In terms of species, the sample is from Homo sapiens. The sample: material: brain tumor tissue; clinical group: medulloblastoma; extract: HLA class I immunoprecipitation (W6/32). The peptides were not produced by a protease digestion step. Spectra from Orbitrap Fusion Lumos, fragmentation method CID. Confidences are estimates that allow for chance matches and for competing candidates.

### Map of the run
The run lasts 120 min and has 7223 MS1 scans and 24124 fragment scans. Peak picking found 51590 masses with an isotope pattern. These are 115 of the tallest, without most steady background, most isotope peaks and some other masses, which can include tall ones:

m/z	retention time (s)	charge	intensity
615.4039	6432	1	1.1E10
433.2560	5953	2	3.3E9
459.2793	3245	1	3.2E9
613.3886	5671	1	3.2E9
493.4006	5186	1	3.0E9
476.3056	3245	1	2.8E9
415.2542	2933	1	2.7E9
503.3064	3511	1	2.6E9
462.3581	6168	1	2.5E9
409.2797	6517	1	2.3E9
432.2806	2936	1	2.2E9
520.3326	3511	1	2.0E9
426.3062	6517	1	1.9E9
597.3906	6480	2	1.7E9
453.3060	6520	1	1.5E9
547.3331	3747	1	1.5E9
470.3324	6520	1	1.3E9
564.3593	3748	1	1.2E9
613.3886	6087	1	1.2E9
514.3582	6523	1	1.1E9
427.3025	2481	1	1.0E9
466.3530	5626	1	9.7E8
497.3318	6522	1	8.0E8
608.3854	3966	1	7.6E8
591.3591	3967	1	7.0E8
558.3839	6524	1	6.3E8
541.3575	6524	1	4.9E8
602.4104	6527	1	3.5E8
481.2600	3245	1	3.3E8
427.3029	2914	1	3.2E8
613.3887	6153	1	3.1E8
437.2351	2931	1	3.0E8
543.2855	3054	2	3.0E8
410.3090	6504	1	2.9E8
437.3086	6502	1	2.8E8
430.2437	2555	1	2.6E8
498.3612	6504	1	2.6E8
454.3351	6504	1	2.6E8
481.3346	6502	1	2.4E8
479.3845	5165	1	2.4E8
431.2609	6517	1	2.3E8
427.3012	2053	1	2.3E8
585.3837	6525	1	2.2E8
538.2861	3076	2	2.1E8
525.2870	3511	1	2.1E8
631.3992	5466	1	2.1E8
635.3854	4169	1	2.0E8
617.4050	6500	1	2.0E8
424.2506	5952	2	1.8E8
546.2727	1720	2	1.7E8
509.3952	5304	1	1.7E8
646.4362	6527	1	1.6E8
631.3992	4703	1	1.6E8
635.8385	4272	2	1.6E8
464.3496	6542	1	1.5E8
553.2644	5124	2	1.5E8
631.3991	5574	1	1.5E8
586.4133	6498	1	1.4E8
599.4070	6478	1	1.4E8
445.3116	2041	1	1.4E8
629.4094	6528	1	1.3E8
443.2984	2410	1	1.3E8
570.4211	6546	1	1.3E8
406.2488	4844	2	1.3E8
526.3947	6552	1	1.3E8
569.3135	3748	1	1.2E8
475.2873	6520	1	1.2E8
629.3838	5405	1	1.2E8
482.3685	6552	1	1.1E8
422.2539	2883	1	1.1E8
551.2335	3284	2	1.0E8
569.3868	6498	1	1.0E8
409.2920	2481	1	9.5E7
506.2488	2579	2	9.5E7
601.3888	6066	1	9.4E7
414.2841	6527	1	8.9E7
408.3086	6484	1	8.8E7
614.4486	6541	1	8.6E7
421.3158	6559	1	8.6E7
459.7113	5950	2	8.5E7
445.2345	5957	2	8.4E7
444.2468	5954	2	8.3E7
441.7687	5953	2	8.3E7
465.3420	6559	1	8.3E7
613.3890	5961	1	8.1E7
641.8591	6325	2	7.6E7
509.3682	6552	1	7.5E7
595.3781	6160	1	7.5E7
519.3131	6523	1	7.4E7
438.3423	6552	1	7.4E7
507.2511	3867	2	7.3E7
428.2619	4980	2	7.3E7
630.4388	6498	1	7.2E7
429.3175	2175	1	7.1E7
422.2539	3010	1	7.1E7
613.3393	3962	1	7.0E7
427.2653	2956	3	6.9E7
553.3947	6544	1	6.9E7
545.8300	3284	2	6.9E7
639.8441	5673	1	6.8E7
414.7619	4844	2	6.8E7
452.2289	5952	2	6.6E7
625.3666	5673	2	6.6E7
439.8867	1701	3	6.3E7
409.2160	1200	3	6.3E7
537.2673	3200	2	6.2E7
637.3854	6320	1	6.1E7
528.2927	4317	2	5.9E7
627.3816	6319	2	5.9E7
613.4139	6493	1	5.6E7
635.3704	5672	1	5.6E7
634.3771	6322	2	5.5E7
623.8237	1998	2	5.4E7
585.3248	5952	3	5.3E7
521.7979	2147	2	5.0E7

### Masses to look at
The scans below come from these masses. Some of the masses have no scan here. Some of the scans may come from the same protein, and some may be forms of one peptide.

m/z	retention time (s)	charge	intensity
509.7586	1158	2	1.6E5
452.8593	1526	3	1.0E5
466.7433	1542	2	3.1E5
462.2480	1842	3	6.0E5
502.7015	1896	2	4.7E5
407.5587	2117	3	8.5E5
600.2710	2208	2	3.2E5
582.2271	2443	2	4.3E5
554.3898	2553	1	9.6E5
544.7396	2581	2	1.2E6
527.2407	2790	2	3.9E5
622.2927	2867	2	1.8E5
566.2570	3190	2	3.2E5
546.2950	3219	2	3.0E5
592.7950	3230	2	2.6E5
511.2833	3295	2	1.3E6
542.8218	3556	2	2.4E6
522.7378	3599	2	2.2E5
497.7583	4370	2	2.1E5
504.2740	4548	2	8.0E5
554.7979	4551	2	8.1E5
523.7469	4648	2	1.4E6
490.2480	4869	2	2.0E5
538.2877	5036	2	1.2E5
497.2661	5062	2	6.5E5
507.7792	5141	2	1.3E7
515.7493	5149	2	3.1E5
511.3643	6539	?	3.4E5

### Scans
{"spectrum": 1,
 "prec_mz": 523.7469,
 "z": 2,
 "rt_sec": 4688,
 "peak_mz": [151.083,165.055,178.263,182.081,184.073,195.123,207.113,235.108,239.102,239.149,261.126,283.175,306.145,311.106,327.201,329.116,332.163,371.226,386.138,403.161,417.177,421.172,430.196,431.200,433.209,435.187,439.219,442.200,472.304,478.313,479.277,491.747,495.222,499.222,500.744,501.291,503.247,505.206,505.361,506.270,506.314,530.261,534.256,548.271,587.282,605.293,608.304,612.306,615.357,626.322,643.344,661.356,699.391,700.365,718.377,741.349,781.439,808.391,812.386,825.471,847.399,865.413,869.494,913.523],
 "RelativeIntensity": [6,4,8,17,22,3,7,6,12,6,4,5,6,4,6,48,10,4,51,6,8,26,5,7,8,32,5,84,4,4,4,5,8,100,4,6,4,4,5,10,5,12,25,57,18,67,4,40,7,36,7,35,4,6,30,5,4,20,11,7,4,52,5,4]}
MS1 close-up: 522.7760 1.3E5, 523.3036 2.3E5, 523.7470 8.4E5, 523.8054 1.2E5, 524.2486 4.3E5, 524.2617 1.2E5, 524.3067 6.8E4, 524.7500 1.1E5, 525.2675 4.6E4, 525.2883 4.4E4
Explained peaks: y_1 = 182.081, a_2 = 207.113, b_2 = 235.108, y_2 = 239.102, int. IM(ox) = 261.126, b_3 = 306.145, y_3 = 386.138, b_4-H2O = 417.177, b_4 = 435.187, parent-CH4SO(2+) = 491.747, y_4 = 499.222, b_5-H2O = 530.261, b_5 = 548.271, y_5 = 612.306, b_6-H2O = 643.344, b_6 = 661.356, y_6 = 741.349, b_7 = 808.391, y_7 = 812.386, b_8-H2O = 847.399, b_8 = 865.413
First choice: SFAEIIM(ox)GY, almost certain
Protein: Signal transducer and activator of transcription 3 (STAT3, P40763)

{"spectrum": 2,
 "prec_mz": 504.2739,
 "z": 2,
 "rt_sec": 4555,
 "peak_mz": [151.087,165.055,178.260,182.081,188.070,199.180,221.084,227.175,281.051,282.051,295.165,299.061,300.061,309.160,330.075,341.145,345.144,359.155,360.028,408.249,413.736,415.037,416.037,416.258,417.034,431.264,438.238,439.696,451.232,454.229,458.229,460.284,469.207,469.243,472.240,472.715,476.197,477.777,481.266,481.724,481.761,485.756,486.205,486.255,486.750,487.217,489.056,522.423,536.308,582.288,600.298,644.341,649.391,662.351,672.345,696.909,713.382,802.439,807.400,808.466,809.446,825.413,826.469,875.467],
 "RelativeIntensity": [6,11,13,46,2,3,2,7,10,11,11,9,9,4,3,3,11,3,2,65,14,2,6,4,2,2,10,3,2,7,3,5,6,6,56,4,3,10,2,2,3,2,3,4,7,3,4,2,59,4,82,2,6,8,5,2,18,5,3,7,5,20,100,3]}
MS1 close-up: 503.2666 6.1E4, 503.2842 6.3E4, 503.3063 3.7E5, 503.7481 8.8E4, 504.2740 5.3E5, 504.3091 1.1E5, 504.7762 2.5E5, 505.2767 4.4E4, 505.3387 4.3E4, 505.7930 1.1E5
Explained peaks: y_1 = 182.081, int. LL-CO = 199.180, int. LL = 227.175, y_2 = 295.165, b_4-H2O = 341.145, b_4 = 359.155, y_3 = 408.249, b_5-H2O = 454.229, b_5 = 472.240, y_4 = 536.308, b_6-H2O = 582.288, b_6 = 600.298, y_5 = 649.391, b_7 = 713.382, b_8-NH3 = 809.446, b_8 = 826.469
First choice: AESALQLLY, almost certain
Protein: Talin-1 (TLN1, Q9Y490)

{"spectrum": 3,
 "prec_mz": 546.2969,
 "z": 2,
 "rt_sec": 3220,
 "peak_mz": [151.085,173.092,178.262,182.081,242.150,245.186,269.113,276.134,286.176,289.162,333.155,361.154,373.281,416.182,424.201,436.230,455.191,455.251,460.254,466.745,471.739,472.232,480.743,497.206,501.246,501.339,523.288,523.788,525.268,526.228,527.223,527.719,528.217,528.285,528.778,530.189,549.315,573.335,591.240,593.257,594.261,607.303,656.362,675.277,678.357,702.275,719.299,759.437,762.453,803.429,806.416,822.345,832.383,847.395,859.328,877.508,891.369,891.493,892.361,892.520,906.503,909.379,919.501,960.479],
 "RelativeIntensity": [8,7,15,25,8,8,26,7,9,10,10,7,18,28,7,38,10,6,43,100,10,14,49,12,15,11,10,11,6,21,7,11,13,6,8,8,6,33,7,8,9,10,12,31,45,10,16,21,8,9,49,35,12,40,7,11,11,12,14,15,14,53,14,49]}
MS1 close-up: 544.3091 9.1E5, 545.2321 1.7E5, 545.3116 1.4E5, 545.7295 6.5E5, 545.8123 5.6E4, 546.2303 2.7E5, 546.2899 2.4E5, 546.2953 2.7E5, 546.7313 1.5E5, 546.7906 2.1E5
Explained peaks: b_2 = 173.092, b_3 = 286.176, y_2 = 289.162, y_3 = 436.230, y_7(2+) = 460.254, b_5-H2O = 525.268, y_4 = 549.315, b_6 = 656.362, y_5 = 678.357, b_7 = 803.429, y_6 = 806.416, y_7 = 919.501
First choice: TAIQEIFNR, almost certain
Protein: Tubulin beta-1 chain (TUBB1, Q9H4B7)
Likely also present: NVM(ox)GEQFSY (2+, m/z 545.73): y_1 = 182.081, y_2 = 269.113, b_3 = 361.154, y_3 = 416.182, b_6 = 675.277, b_7 = 822.345, b_8 = 909.379

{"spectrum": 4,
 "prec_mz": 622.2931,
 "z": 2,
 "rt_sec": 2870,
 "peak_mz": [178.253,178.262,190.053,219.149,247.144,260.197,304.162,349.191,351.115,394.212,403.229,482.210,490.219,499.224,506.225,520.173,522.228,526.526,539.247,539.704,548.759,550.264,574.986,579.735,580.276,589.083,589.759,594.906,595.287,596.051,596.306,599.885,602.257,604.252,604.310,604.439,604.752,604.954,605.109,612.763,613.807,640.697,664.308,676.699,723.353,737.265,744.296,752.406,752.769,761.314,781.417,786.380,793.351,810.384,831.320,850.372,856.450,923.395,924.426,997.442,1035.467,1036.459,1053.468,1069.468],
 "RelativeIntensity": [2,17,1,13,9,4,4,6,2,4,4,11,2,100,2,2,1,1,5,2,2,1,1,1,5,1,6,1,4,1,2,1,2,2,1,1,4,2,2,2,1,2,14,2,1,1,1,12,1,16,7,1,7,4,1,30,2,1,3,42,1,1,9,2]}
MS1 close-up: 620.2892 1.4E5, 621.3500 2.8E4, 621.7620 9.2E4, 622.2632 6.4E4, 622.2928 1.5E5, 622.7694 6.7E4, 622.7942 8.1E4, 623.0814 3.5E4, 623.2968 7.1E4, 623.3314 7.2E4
Explained peaks: a_2 = 219.149, b_2 = 247.144, y_2 = 304.162, b_3 = 394.212, y_3 = 403.229, y_8-H2O(2+) = 490.219, y_8(2+) = 499.224, y_9(2+) = 548.759, y_4 = 550.264, b_5 = 580.276, y_5 = 664.308, y_6 = 793.351, y_7 = 850.372, b_8-NH3 = 923.395, y_8 = 997.442, b_9 = 1069.468
First choice: FVFGENM(ox)VER, almost certain
Protein: Ran-binding protein 3-like (RANBP3L, Q86VV4)

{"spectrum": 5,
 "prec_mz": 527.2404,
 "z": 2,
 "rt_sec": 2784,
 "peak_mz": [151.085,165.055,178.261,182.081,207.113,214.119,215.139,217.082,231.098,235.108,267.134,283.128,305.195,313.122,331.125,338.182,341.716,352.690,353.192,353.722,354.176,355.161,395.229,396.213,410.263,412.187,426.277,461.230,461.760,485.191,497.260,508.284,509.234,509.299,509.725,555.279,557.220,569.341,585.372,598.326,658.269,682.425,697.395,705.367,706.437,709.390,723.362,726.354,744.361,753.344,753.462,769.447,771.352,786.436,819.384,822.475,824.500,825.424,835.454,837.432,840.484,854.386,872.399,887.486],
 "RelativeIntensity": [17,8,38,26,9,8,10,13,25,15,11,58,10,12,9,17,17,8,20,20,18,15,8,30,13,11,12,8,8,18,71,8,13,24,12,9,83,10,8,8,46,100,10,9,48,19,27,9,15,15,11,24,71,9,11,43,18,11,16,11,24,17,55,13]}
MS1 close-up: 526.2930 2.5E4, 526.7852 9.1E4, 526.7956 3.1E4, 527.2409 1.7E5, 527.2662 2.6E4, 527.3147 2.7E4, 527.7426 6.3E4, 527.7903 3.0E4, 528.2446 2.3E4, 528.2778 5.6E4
Explained peaks: y_1 = 182.081, b_2 = 217.082, y_2 = 283.128, b_3 = 331.125, y_3 = 396.213, y_4 = 497.260, b_5 = 557.220, b_6 = 658.269, y_6 = 723.362, b_7-H2O = 753.344, b_7 = 771.352, y_7-H2O = 819.384, b_8-H2O = 854.386, b_8 = 872.399
First choice: SENPETITY, almost certain
Protein: Receptor-type tyrosine-protein phosphatase zeta (PTPRZ1, P23471)

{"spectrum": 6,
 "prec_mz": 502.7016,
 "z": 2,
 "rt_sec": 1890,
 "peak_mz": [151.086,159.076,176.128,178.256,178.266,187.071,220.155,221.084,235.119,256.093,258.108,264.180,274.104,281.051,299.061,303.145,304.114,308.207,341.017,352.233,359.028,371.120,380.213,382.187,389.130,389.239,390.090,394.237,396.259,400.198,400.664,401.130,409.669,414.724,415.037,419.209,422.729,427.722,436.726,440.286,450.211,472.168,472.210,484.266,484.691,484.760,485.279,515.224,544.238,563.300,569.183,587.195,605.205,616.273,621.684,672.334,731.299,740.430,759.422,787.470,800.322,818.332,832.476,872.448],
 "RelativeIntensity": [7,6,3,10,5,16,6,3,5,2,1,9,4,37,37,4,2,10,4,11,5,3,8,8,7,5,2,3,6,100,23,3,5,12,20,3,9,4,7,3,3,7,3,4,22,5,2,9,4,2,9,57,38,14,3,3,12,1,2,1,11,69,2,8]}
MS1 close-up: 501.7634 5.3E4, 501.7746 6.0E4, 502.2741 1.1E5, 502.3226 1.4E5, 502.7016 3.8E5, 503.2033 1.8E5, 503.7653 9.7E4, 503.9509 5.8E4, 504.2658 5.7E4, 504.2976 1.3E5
Explained peaks: a_2 = 159.076, b_2 = 187.071, int. PH = 235.119, b_3-H2O = 256.093, b_3 = 274.104, y_2 = 303.145, int. SDT = 304.114, b_4-H2O = 371.120, y_3-H2O = 382.187, b_4 = 389.130, y_3 = 400.198, y_7-H2O(2+) = 400.664, y_7(2+) = 409.669, b_5-H2O = 472.168, y_4 = 515.224, b_6-H2O = 587.195, b_6 = 605.205, y_5 = 616.273, y_6 = 731.299, y_7-H2O = 800.322, y_7 = 818.332
First choice: GESDTDPHF, almost certain
Protein: Talin-1 (TLN1, Q9Y490)

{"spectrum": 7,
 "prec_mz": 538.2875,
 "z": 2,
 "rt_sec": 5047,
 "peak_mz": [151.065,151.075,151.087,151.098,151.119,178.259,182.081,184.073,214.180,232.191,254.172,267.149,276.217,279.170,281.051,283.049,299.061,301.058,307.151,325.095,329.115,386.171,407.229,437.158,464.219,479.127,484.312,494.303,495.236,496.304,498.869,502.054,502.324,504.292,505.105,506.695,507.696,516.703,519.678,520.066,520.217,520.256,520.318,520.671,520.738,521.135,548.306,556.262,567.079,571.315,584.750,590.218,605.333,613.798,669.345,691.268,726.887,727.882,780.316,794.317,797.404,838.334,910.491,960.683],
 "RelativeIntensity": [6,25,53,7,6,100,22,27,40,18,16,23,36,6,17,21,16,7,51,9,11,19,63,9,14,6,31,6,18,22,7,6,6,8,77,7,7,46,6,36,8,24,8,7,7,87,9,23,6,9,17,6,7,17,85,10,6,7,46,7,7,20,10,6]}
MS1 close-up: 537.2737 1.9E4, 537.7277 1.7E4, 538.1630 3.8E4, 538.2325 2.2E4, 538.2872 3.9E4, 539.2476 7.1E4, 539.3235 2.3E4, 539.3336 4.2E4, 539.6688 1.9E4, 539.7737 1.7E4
Explained peaks: y_2 = 279.170, y_3 = 407.229, y_4 = 520.318, b_5 = 556.262, b_6 = 669.345, b_7 = 797.404, b_8 = 910.491
First choice: TEPEVLQIF, highly likely
Protein: BMP-2-inducible protein kinase (BMP2K, Q9NSY1)

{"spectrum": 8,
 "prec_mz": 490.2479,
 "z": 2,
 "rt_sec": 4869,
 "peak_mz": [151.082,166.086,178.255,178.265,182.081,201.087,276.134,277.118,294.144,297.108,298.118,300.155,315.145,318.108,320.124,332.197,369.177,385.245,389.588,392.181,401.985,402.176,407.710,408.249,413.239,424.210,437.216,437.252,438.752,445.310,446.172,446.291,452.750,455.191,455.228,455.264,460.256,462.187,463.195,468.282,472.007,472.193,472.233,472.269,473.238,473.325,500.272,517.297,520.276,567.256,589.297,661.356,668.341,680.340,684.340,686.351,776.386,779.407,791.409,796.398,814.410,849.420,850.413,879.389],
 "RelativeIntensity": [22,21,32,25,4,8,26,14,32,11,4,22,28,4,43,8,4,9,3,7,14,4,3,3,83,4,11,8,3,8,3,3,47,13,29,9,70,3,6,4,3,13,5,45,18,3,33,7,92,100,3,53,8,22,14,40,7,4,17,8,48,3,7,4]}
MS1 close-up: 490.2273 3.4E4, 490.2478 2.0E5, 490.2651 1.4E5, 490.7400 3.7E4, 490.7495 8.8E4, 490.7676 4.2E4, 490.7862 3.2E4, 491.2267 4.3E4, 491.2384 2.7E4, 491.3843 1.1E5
Explained peaks: y_1 = 166.086, b_2 = 201.087, y_2-H2O = 276.134, y_2-NH3 = 277.118, y_2 = 294.144, b_3 = 300.155, a_4 = 385.245, int. SWQ = 402.176, b_4 = 413.239, y_3-NH3 = 463.195, b_5 = 500.272, y_4 = 567.256, b_6-H2O = 668.341, y_5 = 680.340, b_6 = 686.351, y_6 = 779.407, b_7-H2O = 796.398, b_7 = 814.410
First choice: AEVLSWQF, almost certain
Protein: Signal transducer and activator of transcription 3 (STAT3, P40763)

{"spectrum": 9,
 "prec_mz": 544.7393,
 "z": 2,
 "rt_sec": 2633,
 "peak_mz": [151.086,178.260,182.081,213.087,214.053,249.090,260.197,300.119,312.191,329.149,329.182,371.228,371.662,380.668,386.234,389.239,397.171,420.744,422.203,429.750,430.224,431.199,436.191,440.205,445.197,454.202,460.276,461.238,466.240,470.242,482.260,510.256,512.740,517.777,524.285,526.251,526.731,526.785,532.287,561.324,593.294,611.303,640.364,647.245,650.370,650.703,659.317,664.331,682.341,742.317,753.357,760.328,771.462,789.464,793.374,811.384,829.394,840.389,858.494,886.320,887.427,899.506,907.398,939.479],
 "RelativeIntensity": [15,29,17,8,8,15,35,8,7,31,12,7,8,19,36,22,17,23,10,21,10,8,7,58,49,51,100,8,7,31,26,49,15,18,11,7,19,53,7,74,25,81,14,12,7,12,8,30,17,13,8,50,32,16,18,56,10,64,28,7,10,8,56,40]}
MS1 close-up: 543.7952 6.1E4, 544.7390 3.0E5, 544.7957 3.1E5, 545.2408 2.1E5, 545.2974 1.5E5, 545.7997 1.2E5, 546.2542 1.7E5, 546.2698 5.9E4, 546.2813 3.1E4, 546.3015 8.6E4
Explained peaks: y_1 = 182.081, b_2 = 249.090, y_2 = 329.149, b_7-H2O(2+) = 371.662, b_7(2+) = 380.668, b_8-H2O(2+) = 445.197, b_8(2+) = 454.202, parent-CH4SO(2+) = 512.740, b_6 = 647.245, b_7-H2O = 742.317, y_6 = 753.357, b_7 = 760.328, y_7 = 840.389, b_8 = 907.398
First choice: TM(ox)SSSHLFY, almost certain
Protein: Insulin-like growth factor 1 (IGF1, P05019)
Likely also present: ETSPLTAEKL (2+, m/z 544.80): y_2 = 260.197, y_3 = 389.239, y_4 = 460.276, y_5 = 561.324, y_7 = 771.462, b_8 = 829.394, y_8 = 858.494

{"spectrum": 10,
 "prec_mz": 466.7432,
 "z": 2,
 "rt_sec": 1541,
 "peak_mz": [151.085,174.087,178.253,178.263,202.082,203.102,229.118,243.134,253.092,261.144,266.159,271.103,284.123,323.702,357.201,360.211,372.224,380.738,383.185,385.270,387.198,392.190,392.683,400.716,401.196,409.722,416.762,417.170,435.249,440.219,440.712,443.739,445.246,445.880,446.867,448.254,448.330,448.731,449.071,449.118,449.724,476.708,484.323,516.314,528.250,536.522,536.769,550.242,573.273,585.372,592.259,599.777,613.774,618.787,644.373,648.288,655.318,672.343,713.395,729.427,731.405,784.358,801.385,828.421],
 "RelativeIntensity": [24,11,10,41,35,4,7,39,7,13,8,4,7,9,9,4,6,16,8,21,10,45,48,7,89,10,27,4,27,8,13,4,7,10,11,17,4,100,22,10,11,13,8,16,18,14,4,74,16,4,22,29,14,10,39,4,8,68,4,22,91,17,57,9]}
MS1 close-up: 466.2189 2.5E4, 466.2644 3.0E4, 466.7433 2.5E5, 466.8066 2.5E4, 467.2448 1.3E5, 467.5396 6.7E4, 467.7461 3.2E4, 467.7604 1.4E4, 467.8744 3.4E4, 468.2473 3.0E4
Explained peaks: a_2 = 174.087, b_2 = 202.082, int. VE = 229.118, y_2-H2O = 243.134, y_2 = 261.144, b_3-H2O = 271.103, y_6-H2O(2+) = 357.201, y_3 = 360.211, b_7-H2O(2+) = 392.190, b_7-NH3(2+) = 392.683, y_7-H2O(2+) = 400.716, b_7(2+) = 401.196, y_7(2+) = 409.722, b_4 = 417.170, y_4 = 516.314, b_5 = 573.273, y_5 = 644.373, b_6-NH3 = 655.318, b_6 = 672.343, y_6-H2O = 713.395, y_6 = 731.405, b_7-NH3 = 784.358, b_7 = 801.385
First choice: NSSQRVEL, almost certain
Protein: Probable ATP-dependent RNA helicase DDX6 (DDX6, P26196)

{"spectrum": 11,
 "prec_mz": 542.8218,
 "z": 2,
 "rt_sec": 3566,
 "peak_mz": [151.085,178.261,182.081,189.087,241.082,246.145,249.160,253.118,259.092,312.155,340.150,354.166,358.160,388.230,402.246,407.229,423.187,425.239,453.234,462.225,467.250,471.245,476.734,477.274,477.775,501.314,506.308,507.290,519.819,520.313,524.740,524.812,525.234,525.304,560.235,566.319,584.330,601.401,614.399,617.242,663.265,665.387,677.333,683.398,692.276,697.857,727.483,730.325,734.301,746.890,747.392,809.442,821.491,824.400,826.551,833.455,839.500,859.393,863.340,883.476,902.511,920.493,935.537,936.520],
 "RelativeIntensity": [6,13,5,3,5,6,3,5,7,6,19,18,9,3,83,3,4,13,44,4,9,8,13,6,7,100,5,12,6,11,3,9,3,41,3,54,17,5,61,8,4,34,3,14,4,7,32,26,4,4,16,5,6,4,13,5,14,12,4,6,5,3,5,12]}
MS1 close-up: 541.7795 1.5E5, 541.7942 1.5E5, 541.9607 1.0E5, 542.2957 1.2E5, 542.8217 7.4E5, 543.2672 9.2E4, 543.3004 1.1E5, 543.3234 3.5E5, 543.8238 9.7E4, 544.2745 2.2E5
Explained peaks: b_2-H2O = 241.082, y_2 = 246.145, b_2 = 259.092, b_3-H2O = 340.150, b_3 = 358.160, y_3 = 402.246, b_4-H2O = 453.234, b_4 = 471.245, b_8(2+) = 477.274, b_8(2+) isotope = 477.775, y_4 = 501.314, b_5-H2O = 566.319, b_5 = 584.330, y_5 = 614.399, b_6-H2O = 665.387, b_6 = 683.398, y_6 = 727.483, b_7-H2O = 821.491, y_7 = 826.551, b_7 = 839.500, b_8-H2O = 935.537, b_8-NH3 = 936.520
First choice: EEVLLVRNL, almost certain
Protein: Rho family-interacting cell polarization regulator 1 (RIPOR1, Q6ZS17)

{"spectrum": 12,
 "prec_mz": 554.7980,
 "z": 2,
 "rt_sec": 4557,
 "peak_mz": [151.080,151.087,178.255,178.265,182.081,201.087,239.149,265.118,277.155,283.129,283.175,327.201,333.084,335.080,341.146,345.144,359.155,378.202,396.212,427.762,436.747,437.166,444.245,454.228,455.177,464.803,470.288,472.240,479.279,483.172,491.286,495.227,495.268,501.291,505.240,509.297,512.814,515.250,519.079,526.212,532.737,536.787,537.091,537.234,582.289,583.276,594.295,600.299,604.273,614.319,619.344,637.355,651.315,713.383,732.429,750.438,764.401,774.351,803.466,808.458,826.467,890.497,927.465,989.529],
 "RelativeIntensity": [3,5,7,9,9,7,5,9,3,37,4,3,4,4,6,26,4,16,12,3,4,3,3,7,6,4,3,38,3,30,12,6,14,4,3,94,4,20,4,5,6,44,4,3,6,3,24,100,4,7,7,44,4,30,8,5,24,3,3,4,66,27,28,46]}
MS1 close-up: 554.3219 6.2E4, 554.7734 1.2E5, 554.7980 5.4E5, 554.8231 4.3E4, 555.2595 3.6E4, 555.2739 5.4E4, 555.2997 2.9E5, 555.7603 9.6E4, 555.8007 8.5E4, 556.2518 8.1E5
Against scan 2, this peptide measures about 101.05 Da heavier. Recurring here: that scan's b_4, b_5, b_6, b_7 and b_8. Shifted by that mass: that scan's y_1 to 283.129 (y_2 here), y_2 to 396.212 (y_3 here), y_3 to 509.297 (y_4 here), y_4 to 637.355 (y_5 here), y_5 to 750.438 (y_6 here).
Explained peaks: b_2 = 201.087, y_2-H2O = 265.118, int. LY = 277.155, y_2 = 283.129, b_4-H2O = 341.146, b_4 = 359.155, y_3-H2O = 378.202, y_3 = 396.212, a_5 = 444.245, b_5-H2O = 454.228, b_5 = 472.240, y_4-H2O = 491.286, y_4 = 509.297, b_6-H2O = 582.289, b_6-NH3 = 583.276, b_6 = 600.299, y_5-H2O = 619.344, y_5 = 637.355, b_7 = 713.383, y_6-H2O = 732.429, y_6 = 750.438, y_7-H2O = 803.466, b_8-H2O = 808.458, b_8 = 826.467, y_8-H2O = 890.497, b_9 = 989.529
First choice: AESALQLLYT, almost certain
Protein: Talin-1 (TLN1, Q9Y490)
Likely also present: IFSM(ox)VGLYY (2+, m/z 554.77): y_1 = 182.081, y_2 = 345.144, b_4 = 495.227, y_4 = 515.250, b_5 = 594.295, y_5 = 614.319, b_6 = 651.315, b_7 = 764.401, b_8 = 927.465

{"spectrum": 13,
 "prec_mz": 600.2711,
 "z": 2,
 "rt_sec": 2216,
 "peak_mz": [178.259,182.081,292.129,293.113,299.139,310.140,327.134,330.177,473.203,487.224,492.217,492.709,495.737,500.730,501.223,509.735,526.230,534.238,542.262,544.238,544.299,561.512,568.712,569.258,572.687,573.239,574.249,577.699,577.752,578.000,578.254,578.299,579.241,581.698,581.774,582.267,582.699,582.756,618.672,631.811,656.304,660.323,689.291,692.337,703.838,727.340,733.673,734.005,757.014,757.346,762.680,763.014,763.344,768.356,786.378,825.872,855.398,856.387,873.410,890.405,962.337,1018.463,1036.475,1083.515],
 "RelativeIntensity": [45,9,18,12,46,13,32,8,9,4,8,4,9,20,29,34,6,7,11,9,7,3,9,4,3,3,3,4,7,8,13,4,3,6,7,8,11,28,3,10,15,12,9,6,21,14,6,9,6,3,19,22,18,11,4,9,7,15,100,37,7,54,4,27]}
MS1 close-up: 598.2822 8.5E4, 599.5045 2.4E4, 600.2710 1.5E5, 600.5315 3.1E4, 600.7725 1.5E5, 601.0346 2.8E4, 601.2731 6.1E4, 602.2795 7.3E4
Explained peaks: y_1 = 182.081, y_2-H2O = 292.129, y_2-NH3 = 293.113, a_2 = 299.139, y_2 = 310.140, b_2 = 327.134, int. SNK = 330.177, y_3 = 473.203, b_8-H2O(2+) = 500.730, b_8-NH3(2+) = 501.223, b_8(2+) = 509.735, y_4-H2O = 526.230, y_4 = 544.238, b_5 = 656.304, b_6 = 727.340, y_6 = 786.378, y_7-H2O = 855.398, y_7-NH3 = 856.387, y_7 = 873.410, b_7 = 890.405, b_8 = 1018.463, y_8 = 1036.475
First choice: YYSNKAYQY, almost certain
Protein: GTPase IMAP family member 6 (GIMAP6, Q6P9H5)

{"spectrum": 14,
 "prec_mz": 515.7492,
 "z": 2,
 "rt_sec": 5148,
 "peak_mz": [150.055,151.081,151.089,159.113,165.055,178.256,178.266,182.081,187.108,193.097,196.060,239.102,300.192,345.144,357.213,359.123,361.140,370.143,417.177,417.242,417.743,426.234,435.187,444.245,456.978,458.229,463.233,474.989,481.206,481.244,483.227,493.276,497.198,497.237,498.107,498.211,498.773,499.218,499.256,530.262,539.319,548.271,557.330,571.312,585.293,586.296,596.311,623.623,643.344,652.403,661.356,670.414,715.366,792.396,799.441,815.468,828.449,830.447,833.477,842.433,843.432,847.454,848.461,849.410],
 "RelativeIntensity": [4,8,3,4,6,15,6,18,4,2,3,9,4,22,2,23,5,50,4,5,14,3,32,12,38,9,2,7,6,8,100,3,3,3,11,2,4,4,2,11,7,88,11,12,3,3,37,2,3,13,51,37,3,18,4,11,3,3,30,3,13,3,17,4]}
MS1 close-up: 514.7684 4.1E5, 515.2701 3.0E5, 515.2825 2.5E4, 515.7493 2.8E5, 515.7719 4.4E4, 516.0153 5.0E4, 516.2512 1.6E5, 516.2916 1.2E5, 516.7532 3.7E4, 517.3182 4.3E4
Against scan 1, the neutral mass is about 16.00 Da lighter. The peaks in common include that scan's b_4, b_5, b_6, y_1 and y_2. Moved by the same mass: that scan's b_7 to 792.396, b_8 to 849.410, y_3 to 370.143, y_4 to 483.227, y_5 to 596.311.
Explained peaks: y_1 = 182.081, y_2 = 239.102, y_3 = 370.143, b_4-H2O = 417.177, b_4 = 435.187, y_4 = 483.227, b_5-H2O = 530.262, b_5 = 548.271, y_5 = 596.311, b_6-H2O = 643.344, b_6 = 661.356, b_7 = 792.396, b_8 = 849.410
First choice: SFAEIIMGY, almost certain
Protein: Signal transducer and activator of transcription 3 (STAT3, P40763)

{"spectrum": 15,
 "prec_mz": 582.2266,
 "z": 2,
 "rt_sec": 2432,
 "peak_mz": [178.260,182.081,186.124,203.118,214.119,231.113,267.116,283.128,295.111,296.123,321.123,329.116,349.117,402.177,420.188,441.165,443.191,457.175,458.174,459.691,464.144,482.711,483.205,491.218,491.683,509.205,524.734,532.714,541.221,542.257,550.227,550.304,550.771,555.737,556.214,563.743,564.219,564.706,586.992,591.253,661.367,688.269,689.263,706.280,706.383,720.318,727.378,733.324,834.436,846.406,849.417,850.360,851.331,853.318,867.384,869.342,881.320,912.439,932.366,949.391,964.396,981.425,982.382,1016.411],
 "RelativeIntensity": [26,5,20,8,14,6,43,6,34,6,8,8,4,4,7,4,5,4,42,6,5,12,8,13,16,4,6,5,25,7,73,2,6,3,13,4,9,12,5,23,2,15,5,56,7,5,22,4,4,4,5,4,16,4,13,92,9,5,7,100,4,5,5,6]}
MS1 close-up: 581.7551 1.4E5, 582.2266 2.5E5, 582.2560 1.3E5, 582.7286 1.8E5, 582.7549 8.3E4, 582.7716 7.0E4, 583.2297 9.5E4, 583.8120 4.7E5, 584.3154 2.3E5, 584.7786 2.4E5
Explained peaks: y_1 = 182.081, b_2-CH4SO = 231.113, a_2 = 267.116, y_2 = 283.128, b_2 = 295.111, y_3-H2O = 402.177, y_3 = 420.188, b_7(2+) = 441.165, b_3 = 458.174, b_4-CH4SO = 509.205, parent-CH4SO(2+) = 550.227, y_5 = 591.253, y_6-H2O = 688.269, y_6 = 706.280, y_7-H2O = 851.331, y_7 = 869.342, b_7 = 881.320, y_8 = 1016.411
First choice: M(ox)FYDGNHTY, almost certain
Protein: Disintegrin and metalloproteinase domain-containing protein 22 (ADAM22, Q9P0K1)

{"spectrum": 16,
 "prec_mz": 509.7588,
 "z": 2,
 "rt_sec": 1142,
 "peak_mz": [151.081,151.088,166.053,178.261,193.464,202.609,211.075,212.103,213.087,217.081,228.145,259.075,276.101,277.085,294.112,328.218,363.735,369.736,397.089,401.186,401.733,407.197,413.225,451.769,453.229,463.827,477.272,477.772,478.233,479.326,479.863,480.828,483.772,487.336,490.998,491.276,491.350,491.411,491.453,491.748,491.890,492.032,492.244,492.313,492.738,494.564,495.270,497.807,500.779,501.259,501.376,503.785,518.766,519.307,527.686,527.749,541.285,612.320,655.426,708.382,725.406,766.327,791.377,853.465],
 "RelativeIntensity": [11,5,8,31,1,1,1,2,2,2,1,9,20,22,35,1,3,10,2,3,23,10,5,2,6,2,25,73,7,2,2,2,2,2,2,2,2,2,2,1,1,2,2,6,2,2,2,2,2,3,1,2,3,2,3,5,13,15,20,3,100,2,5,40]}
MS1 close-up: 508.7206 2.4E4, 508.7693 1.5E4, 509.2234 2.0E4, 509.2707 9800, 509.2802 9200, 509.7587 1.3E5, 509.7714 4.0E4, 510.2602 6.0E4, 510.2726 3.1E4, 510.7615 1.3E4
Explained peaks: y_1 = 166.053, b_2 = 228.145, y_2-H2O = 276.101, y_2-NH3 = 277.085, y_2 = 294.112, y_3 = 407.197, b_4 = 413.225, y_4 = 478.233, b_5 = 541.285, b_6 = 612.320, b_7-NH3 = 708.382, b_7 = 725.406, y_7 = 791.377, b_8 = 853.465
First choice: ARANQAIQM(ox), almost certain
Protein: Talin-1 (TLN1, Q9Y490) (or a close relative)

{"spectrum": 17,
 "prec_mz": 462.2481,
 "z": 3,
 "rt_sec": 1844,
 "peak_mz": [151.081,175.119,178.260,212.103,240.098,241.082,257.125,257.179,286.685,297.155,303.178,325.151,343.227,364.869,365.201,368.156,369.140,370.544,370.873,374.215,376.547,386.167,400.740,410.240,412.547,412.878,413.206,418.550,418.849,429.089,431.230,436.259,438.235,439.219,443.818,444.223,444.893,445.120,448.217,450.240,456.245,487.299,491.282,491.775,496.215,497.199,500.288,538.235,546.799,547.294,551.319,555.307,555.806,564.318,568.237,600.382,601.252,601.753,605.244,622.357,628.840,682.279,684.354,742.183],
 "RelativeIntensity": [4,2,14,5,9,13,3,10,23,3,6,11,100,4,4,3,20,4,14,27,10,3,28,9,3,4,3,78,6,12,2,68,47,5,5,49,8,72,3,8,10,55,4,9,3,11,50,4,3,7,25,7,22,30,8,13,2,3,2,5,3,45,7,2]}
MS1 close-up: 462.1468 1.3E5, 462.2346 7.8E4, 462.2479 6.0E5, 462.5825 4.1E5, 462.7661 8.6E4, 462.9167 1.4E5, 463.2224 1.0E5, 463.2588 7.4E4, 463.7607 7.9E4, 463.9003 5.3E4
Explained peaks: b_2-H2O = 240.098, b_2-NH3 = 241.082, int. QQ = 257.125, y_4(2+) = 286.685, y_5(2+) = 343.227, b_3-H2O = 368.156, b_3-NH3 = 369.140, y_9(3+) = 376.547, b_3 = 386.167, y_6(2+) = 400.740, y_7(2+) = 436.259, parent-H2O(3+) = 456.245, y_8-H2O(2+) = 491.282, y_8-NH3(2+) = 491.775, b_4-H2O = 496.215, b_4-NH3 = 497.199, y_8(2+) = 500.288, y_9-H2O(2+) = 555.307, y_9-NH3(2+) = 555.806, y_9(2+) = 564.318, b_5-NH3 = 568.237, y_10(2+) = 628.840, b_6-H2O = 682.279
First choice: QEQQADLQRRL, almost certain
Protein: Dynactin subunit 1 (DCTN1, Q14203)

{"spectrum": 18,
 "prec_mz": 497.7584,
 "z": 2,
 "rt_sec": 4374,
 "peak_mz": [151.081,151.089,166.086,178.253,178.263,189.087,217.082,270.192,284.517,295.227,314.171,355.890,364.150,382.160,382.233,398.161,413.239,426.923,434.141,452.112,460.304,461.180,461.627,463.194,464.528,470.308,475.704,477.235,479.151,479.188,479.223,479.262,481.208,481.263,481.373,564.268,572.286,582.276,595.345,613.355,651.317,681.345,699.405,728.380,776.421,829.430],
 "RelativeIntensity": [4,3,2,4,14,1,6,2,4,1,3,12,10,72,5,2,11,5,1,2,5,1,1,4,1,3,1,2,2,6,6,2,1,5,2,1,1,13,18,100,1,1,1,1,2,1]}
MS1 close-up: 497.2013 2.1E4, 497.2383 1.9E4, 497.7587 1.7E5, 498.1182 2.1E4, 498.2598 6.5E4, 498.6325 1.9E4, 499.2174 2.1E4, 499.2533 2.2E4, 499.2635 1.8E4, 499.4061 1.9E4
Explained peaks: y_1 = 166.086, int. DT-CO = 189.087, int. DT = 217.082, b_3 = 314.171, y_3-H2O = 364.150, y_3 = 382.160, b_4 = 413.239, y_4-H2O = 477.235, y_5-H2O = 564.268, y_5 = 582.276, b_6-H2O = 595.345, b_6 = 613.355, y_6 = 681.345, b_7 = 728.380, y_7-H2O = 776.421, b_8 = 829.430
First choice: AEIVSIDTF, almost certain
Protein: KICSTOR complex protein kaptin (KPTN, Q9Y664)

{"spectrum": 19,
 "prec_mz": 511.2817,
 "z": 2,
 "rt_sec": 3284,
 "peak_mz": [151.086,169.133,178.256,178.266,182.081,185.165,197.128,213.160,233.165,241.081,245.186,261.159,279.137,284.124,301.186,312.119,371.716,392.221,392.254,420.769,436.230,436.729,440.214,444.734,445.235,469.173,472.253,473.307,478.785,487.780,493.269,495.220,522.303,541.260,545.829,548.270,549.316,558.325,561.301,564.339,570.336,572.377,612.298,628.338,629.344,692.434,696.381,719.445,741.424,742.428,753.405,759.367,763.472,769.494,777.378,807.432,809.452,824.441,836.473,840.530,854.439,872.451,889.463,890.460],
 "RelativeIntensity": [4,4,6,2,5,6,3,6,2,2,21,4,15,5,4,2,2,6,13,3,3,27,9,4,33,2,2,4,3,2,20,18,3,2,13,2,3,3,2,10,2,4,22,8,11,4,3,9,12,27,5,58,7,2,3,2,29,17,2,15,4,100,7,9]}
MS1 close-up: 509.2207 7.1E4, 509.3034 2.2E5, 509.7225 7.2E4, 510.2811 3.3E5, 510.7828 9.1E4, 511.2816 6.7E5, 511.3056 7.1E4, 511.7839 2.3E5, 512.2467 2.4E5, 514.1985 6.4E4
Explained peaks: int. FL-CO = 233.165, b_2-H2O = 241.081, y_2 = 245.186, int. FL = 261.159, int. AKT = 301.186, b_3-H2O = 312.119, y_3 = 392.254, b_8-H2O(2+) = 436.729, b_4-H2O = 440.214, b_5-H2O = 541.260, y_5 = 564.339, b_6-H2O = 612.298, y_6 = 692.434, b_7-H2O = 759.367, y_7 = 763.472, b_7 = 777.378, b_8-H2O = 872.451, b_8 = 890.460
First choice: EEAKTAFLL, almost certain
Protein: Heme oxygenase 1 (HMOX1, P09601)
Likely also present: IVSSLRLAY (2+, m/z 511.30): y_1 = 182.081, b_2 = 213.160, y_4 = 522.303, b_7 = 769.494, y_7 = 809.452, b_8 = 840.530

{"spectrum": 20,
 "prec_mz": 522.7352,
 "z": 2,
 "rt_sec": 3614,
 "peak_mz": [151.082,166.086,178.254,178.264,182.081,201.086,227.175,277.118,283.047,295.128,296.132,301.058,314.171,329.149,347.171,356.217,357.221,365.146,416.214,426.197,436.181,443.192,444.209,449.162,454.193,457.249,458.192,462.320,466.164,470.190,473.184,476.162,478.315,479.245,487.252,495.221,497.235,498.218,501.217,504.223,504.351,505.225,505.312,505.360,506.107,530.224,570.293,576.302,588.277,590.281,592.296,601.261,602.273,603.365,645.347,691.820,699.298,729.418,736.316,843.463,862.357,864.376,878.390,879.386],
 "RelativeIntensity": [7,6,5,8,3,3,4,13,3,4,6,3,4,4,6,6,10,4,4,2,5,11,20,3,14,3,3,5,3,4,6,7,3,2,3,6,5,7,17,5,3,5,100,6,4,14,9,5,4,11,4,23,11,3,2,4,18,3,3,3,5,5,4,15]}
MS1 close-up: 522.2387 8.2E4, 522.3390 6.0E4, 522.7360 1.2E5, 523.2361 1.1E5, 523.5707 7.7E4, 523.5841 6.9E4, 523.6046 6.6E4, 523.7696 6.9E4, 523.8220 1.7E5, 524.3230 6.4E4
Explained peaks: y_1 = 166.086, y_2 = 329.149, int. SNY = 365.146, a_4 = 416.214, b_4-H2O = 426.197, int. ASNY = 436.181, y_3 = 443.192, b_4 = 444.209, b_5-H2O = 497.235, b_5-NH3 = 498.218, y_4 = 530.224, y_5 = 601.261, b_6 = 602.273, b_7-NH3 = 699.298, b_8-NH3 = 862.357, b_8 = 879.386
First choice: SENIASNYF, almost certain
Protein: Kinesin-like protein KIF17 (KIF17, Q9P2E2)

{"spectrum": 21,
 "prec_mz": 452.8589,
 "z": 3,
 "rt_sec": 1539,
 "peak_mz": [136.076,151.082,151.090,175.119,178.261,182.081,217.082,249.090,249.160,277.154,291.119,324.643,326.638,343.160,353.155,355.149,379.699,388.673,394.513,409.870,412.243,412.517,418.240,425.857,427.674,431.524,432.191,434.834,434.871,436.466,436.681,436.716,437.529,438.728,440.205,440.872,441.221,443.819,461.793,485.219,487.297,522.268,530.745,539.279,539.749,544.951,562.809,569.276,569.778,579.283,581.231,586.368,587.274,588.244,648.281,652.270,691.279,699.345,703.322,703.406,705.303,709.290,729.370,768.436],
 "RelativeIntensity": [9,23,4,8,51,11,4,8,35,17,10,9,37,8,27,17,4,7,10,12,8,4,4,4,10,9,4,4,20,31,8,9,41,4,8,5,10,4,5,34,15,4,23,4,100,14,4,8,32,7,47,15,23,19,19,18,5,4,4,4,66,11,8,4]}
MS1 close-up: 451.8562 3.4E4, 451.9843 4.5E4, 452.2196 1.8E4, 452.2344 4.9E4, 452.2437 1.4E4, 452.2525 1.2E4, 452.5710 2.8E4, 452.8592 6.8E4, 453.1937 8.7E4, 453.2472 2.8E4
Explained peaks: imm. Y = 136.076, y_1 = 182.081, b_5(2+) = 291.119, y_4(2+) = 324.643, b_6(2+) = 326.638, y_5(2+) = 353.155, b_7(2+) = 355.149, y_6(2+) = 388.673, b_8-H2O(2+) = 427.674, parent-CH4SO(3+) = 431.524, b_8(2+) = 436.681, y_3 = 485.219, b_5 = 581.231, b_10(2+) = 588.244, y_4 = 648.281, b_6 = 652.270, b_7-H2O = 691.279, y_5 = 705.303, b_7 = 709.290
First choice: HEAQDAGYRM(ox)Y, almost certain
Protein: Protein phosphatase 3 catalytic subunit alpha (PPP3CA, Q08209) (or a close relative)

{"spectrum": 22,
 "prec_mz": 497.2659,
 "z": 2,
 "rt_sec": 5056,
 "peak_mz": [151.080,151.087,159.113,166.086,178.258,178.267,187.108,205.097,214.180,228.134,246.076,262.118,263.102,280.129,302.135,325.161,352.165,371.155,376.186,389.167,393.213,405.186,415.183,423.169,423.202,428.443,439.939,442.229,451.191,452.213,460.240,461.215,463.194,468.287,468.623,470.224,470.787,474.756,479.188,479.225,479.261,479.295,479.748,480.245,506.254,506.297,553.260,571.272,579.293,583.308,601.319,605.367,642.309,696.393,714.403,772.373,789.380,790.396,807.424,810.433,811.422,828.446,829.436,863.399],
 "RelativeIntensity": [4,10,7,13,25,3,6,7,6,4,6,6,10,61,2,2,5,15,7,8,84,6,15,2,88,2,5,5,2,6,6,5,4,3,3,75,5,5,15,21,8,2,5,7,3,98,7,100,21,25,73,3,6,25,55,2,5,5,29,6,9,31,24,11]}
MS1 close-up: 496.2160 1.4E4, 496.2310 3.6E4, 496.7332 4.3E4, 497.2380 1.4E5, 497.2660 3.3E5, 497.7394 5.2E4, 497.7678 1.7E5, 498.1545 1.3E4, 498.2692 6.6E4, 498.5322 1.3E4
Explained peaks: a_2 = 159.113, y_1 = 166.086, b_2 = 187.108, int. LN = 228.134, y_2-H2O = 262.118, y_2-NH3 = 263.102, y_2 = 280.129, int. VSD = 302.135, b_4-H2O = 371.155, y_3-NH3 = 376.186, b_4 = 389.167, y_3 = 393.213, b_5-H2O = 470.224, y_4 = 506.297, b_6-H2O = 583.308, b_6 = 601.319, y_5 = 605.367, b_7-H2O = 696.393, b_7 = 714.403, y_7-NH3 = 790.396, y_7 = 807.424, b_8-H2O = 810.433, b_8-NH3 = 811.422, b_8 = 828.446
First choice: SVSDVLLNF, almost certain
Protein: Centrosome-associated protein ALMS1 (ALMS1, Q8TCU4)
Likely also present: GEDLGVAFW (2+, m/z 497.24): y_1 = 205.097, y_2 = 352.165, b_4 = 415.183, y_3 = 423.202, b_6 = 571.272, y_5 = 579.293, b_7 = 642.309, b_8 = 789.380

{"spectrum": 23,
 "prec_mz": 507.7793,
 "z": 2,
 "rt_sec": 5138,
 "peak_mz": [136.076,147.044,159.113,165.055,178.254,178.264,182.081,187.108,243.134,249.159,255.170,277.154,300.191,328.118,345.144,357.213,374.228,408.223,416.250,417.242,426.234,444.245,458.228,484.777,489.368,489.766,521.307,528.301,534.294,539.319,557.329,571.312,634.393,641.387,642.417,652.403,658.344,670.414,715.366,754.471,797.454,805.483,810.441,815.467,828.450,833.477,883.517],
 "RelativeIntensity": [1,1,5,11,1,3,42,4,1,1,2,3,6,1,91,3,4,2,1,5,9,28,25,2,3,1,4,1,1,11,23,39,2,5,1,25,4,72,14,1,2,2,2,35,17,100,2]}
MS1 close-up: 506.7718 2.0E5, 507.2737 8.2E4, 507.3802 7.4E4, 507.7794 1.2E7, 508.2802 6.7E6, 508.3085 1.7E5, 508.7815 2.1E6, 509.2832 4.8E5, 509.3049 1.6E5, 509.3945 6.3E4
Explained peaks: imm. Y = 136.076, a_2 = 159.113, y_1 = 182.081, b_2 = 187.108, int. LY-CO = 249.159, int. LY = 277.154, b_3 = 300.191, y_2 = 345.144, b_4 = 357.213, a_5 = 416.250, b_5-H2O = 426.234, b_5 = 444.245, y_3 = 458.228, b_6-H2O = 539.319, b_6 = 557.329, y_4 = 571.312, a_7 = 642.417, b_7-H2O = 652.403, y_5 = 658.344, b_7 = 670.414, y_6 = 715.366, a_8 = 805.483, y_7-H2O = 810.441, b_8-H2O = 815.467, y_7 = 828.450, b_8 = 833.477
First choice: SVLGSLLYY, almost certain
Protein: Small integral membrane protein 26 (SMIM26, A0A096LP01)

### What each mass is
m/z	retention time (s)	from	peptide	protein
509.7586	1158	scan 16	ARANQAIQM(ox)	TLN1 (or a close relative)
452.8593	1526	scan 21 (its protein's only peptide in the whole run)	HEAQDAGYRM(ox)Y	PPP3CA (or a close relative) (rests on one peptide)
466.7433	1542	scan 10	NSSQRVEL	DDX6
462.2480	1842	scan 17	QEQQADLQRRL	DCTN1
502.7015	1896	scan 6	GESDTDPHF	TLN1
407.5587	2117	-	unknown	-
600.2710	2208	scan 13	YYSNKAYQY	GIMAP6
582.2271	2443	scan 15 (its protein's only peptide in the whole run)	M(ox)FYDGNHTY	ADAM22 (rests on one peptide)
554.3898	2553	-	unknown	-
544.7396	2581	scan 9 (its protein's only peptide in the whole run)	TM(ox)SSSHLFY	IGF1 (rests on one peptide)
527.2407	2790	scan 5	SENPETITY	PTPRZ1
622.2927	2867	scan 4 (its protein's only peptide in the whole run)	FVFGENM(ox)VER	RANBP3L (rests on one peptide)
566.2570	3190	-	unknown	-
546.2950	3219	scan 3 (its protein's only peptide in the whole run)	TAIQEIFNR	TUBB1 (rests on one peptide)
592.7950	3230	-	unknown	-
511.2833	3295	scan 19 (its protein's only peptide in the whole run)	EEAKTAFLL	HMOX1 (rests on one peptide)
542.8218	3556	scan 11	EEVLLVRNL	RIPOR1
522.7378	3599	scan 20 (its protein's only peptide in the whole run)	SENIASNYF	KIF17 (rests on one peptide)
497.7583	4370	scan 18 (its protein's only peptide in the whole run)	AEIVSIDTF	KPTN (rests on one peptide)
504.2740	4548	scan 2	AESALQLLY	TLN1
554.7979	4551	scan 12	AESALQLLYT	TLN1
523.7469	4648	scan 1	SFAEIIM(ox)GY	STAT3
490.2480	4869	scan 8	AEVLSWQF	STAT3
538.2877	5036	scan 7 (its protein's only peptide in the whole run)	TEPEVLQIF	BMP2K (rests on one peptide)
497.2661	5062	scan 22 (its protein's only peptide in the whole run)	SVSDVLLNF	ALMS1 (rests on one peptide)
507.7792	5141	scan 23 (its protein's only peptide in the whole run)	SVLGSLLYY	SMIM26 (rests on one peptide)
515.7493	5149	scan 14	SFAEIIMGY	STAT3
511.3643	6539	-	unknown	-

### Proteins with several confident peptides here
- Scans 1, 8 and 14: 2 peptides of Signal transducer and activator of transcription 3 (STAT3, P40763). These scans cover residues 505-512 and 649-657 of its 770 residues.
- Scans 2, 6, 12 and 16: 4 peptides of Talin-1 (TLN1, Q9Y490). These scans cover residues 656-664, 1468-1476 and 1769-1778 of its 2541 residues. 1 of the peptides could also come from a close relative.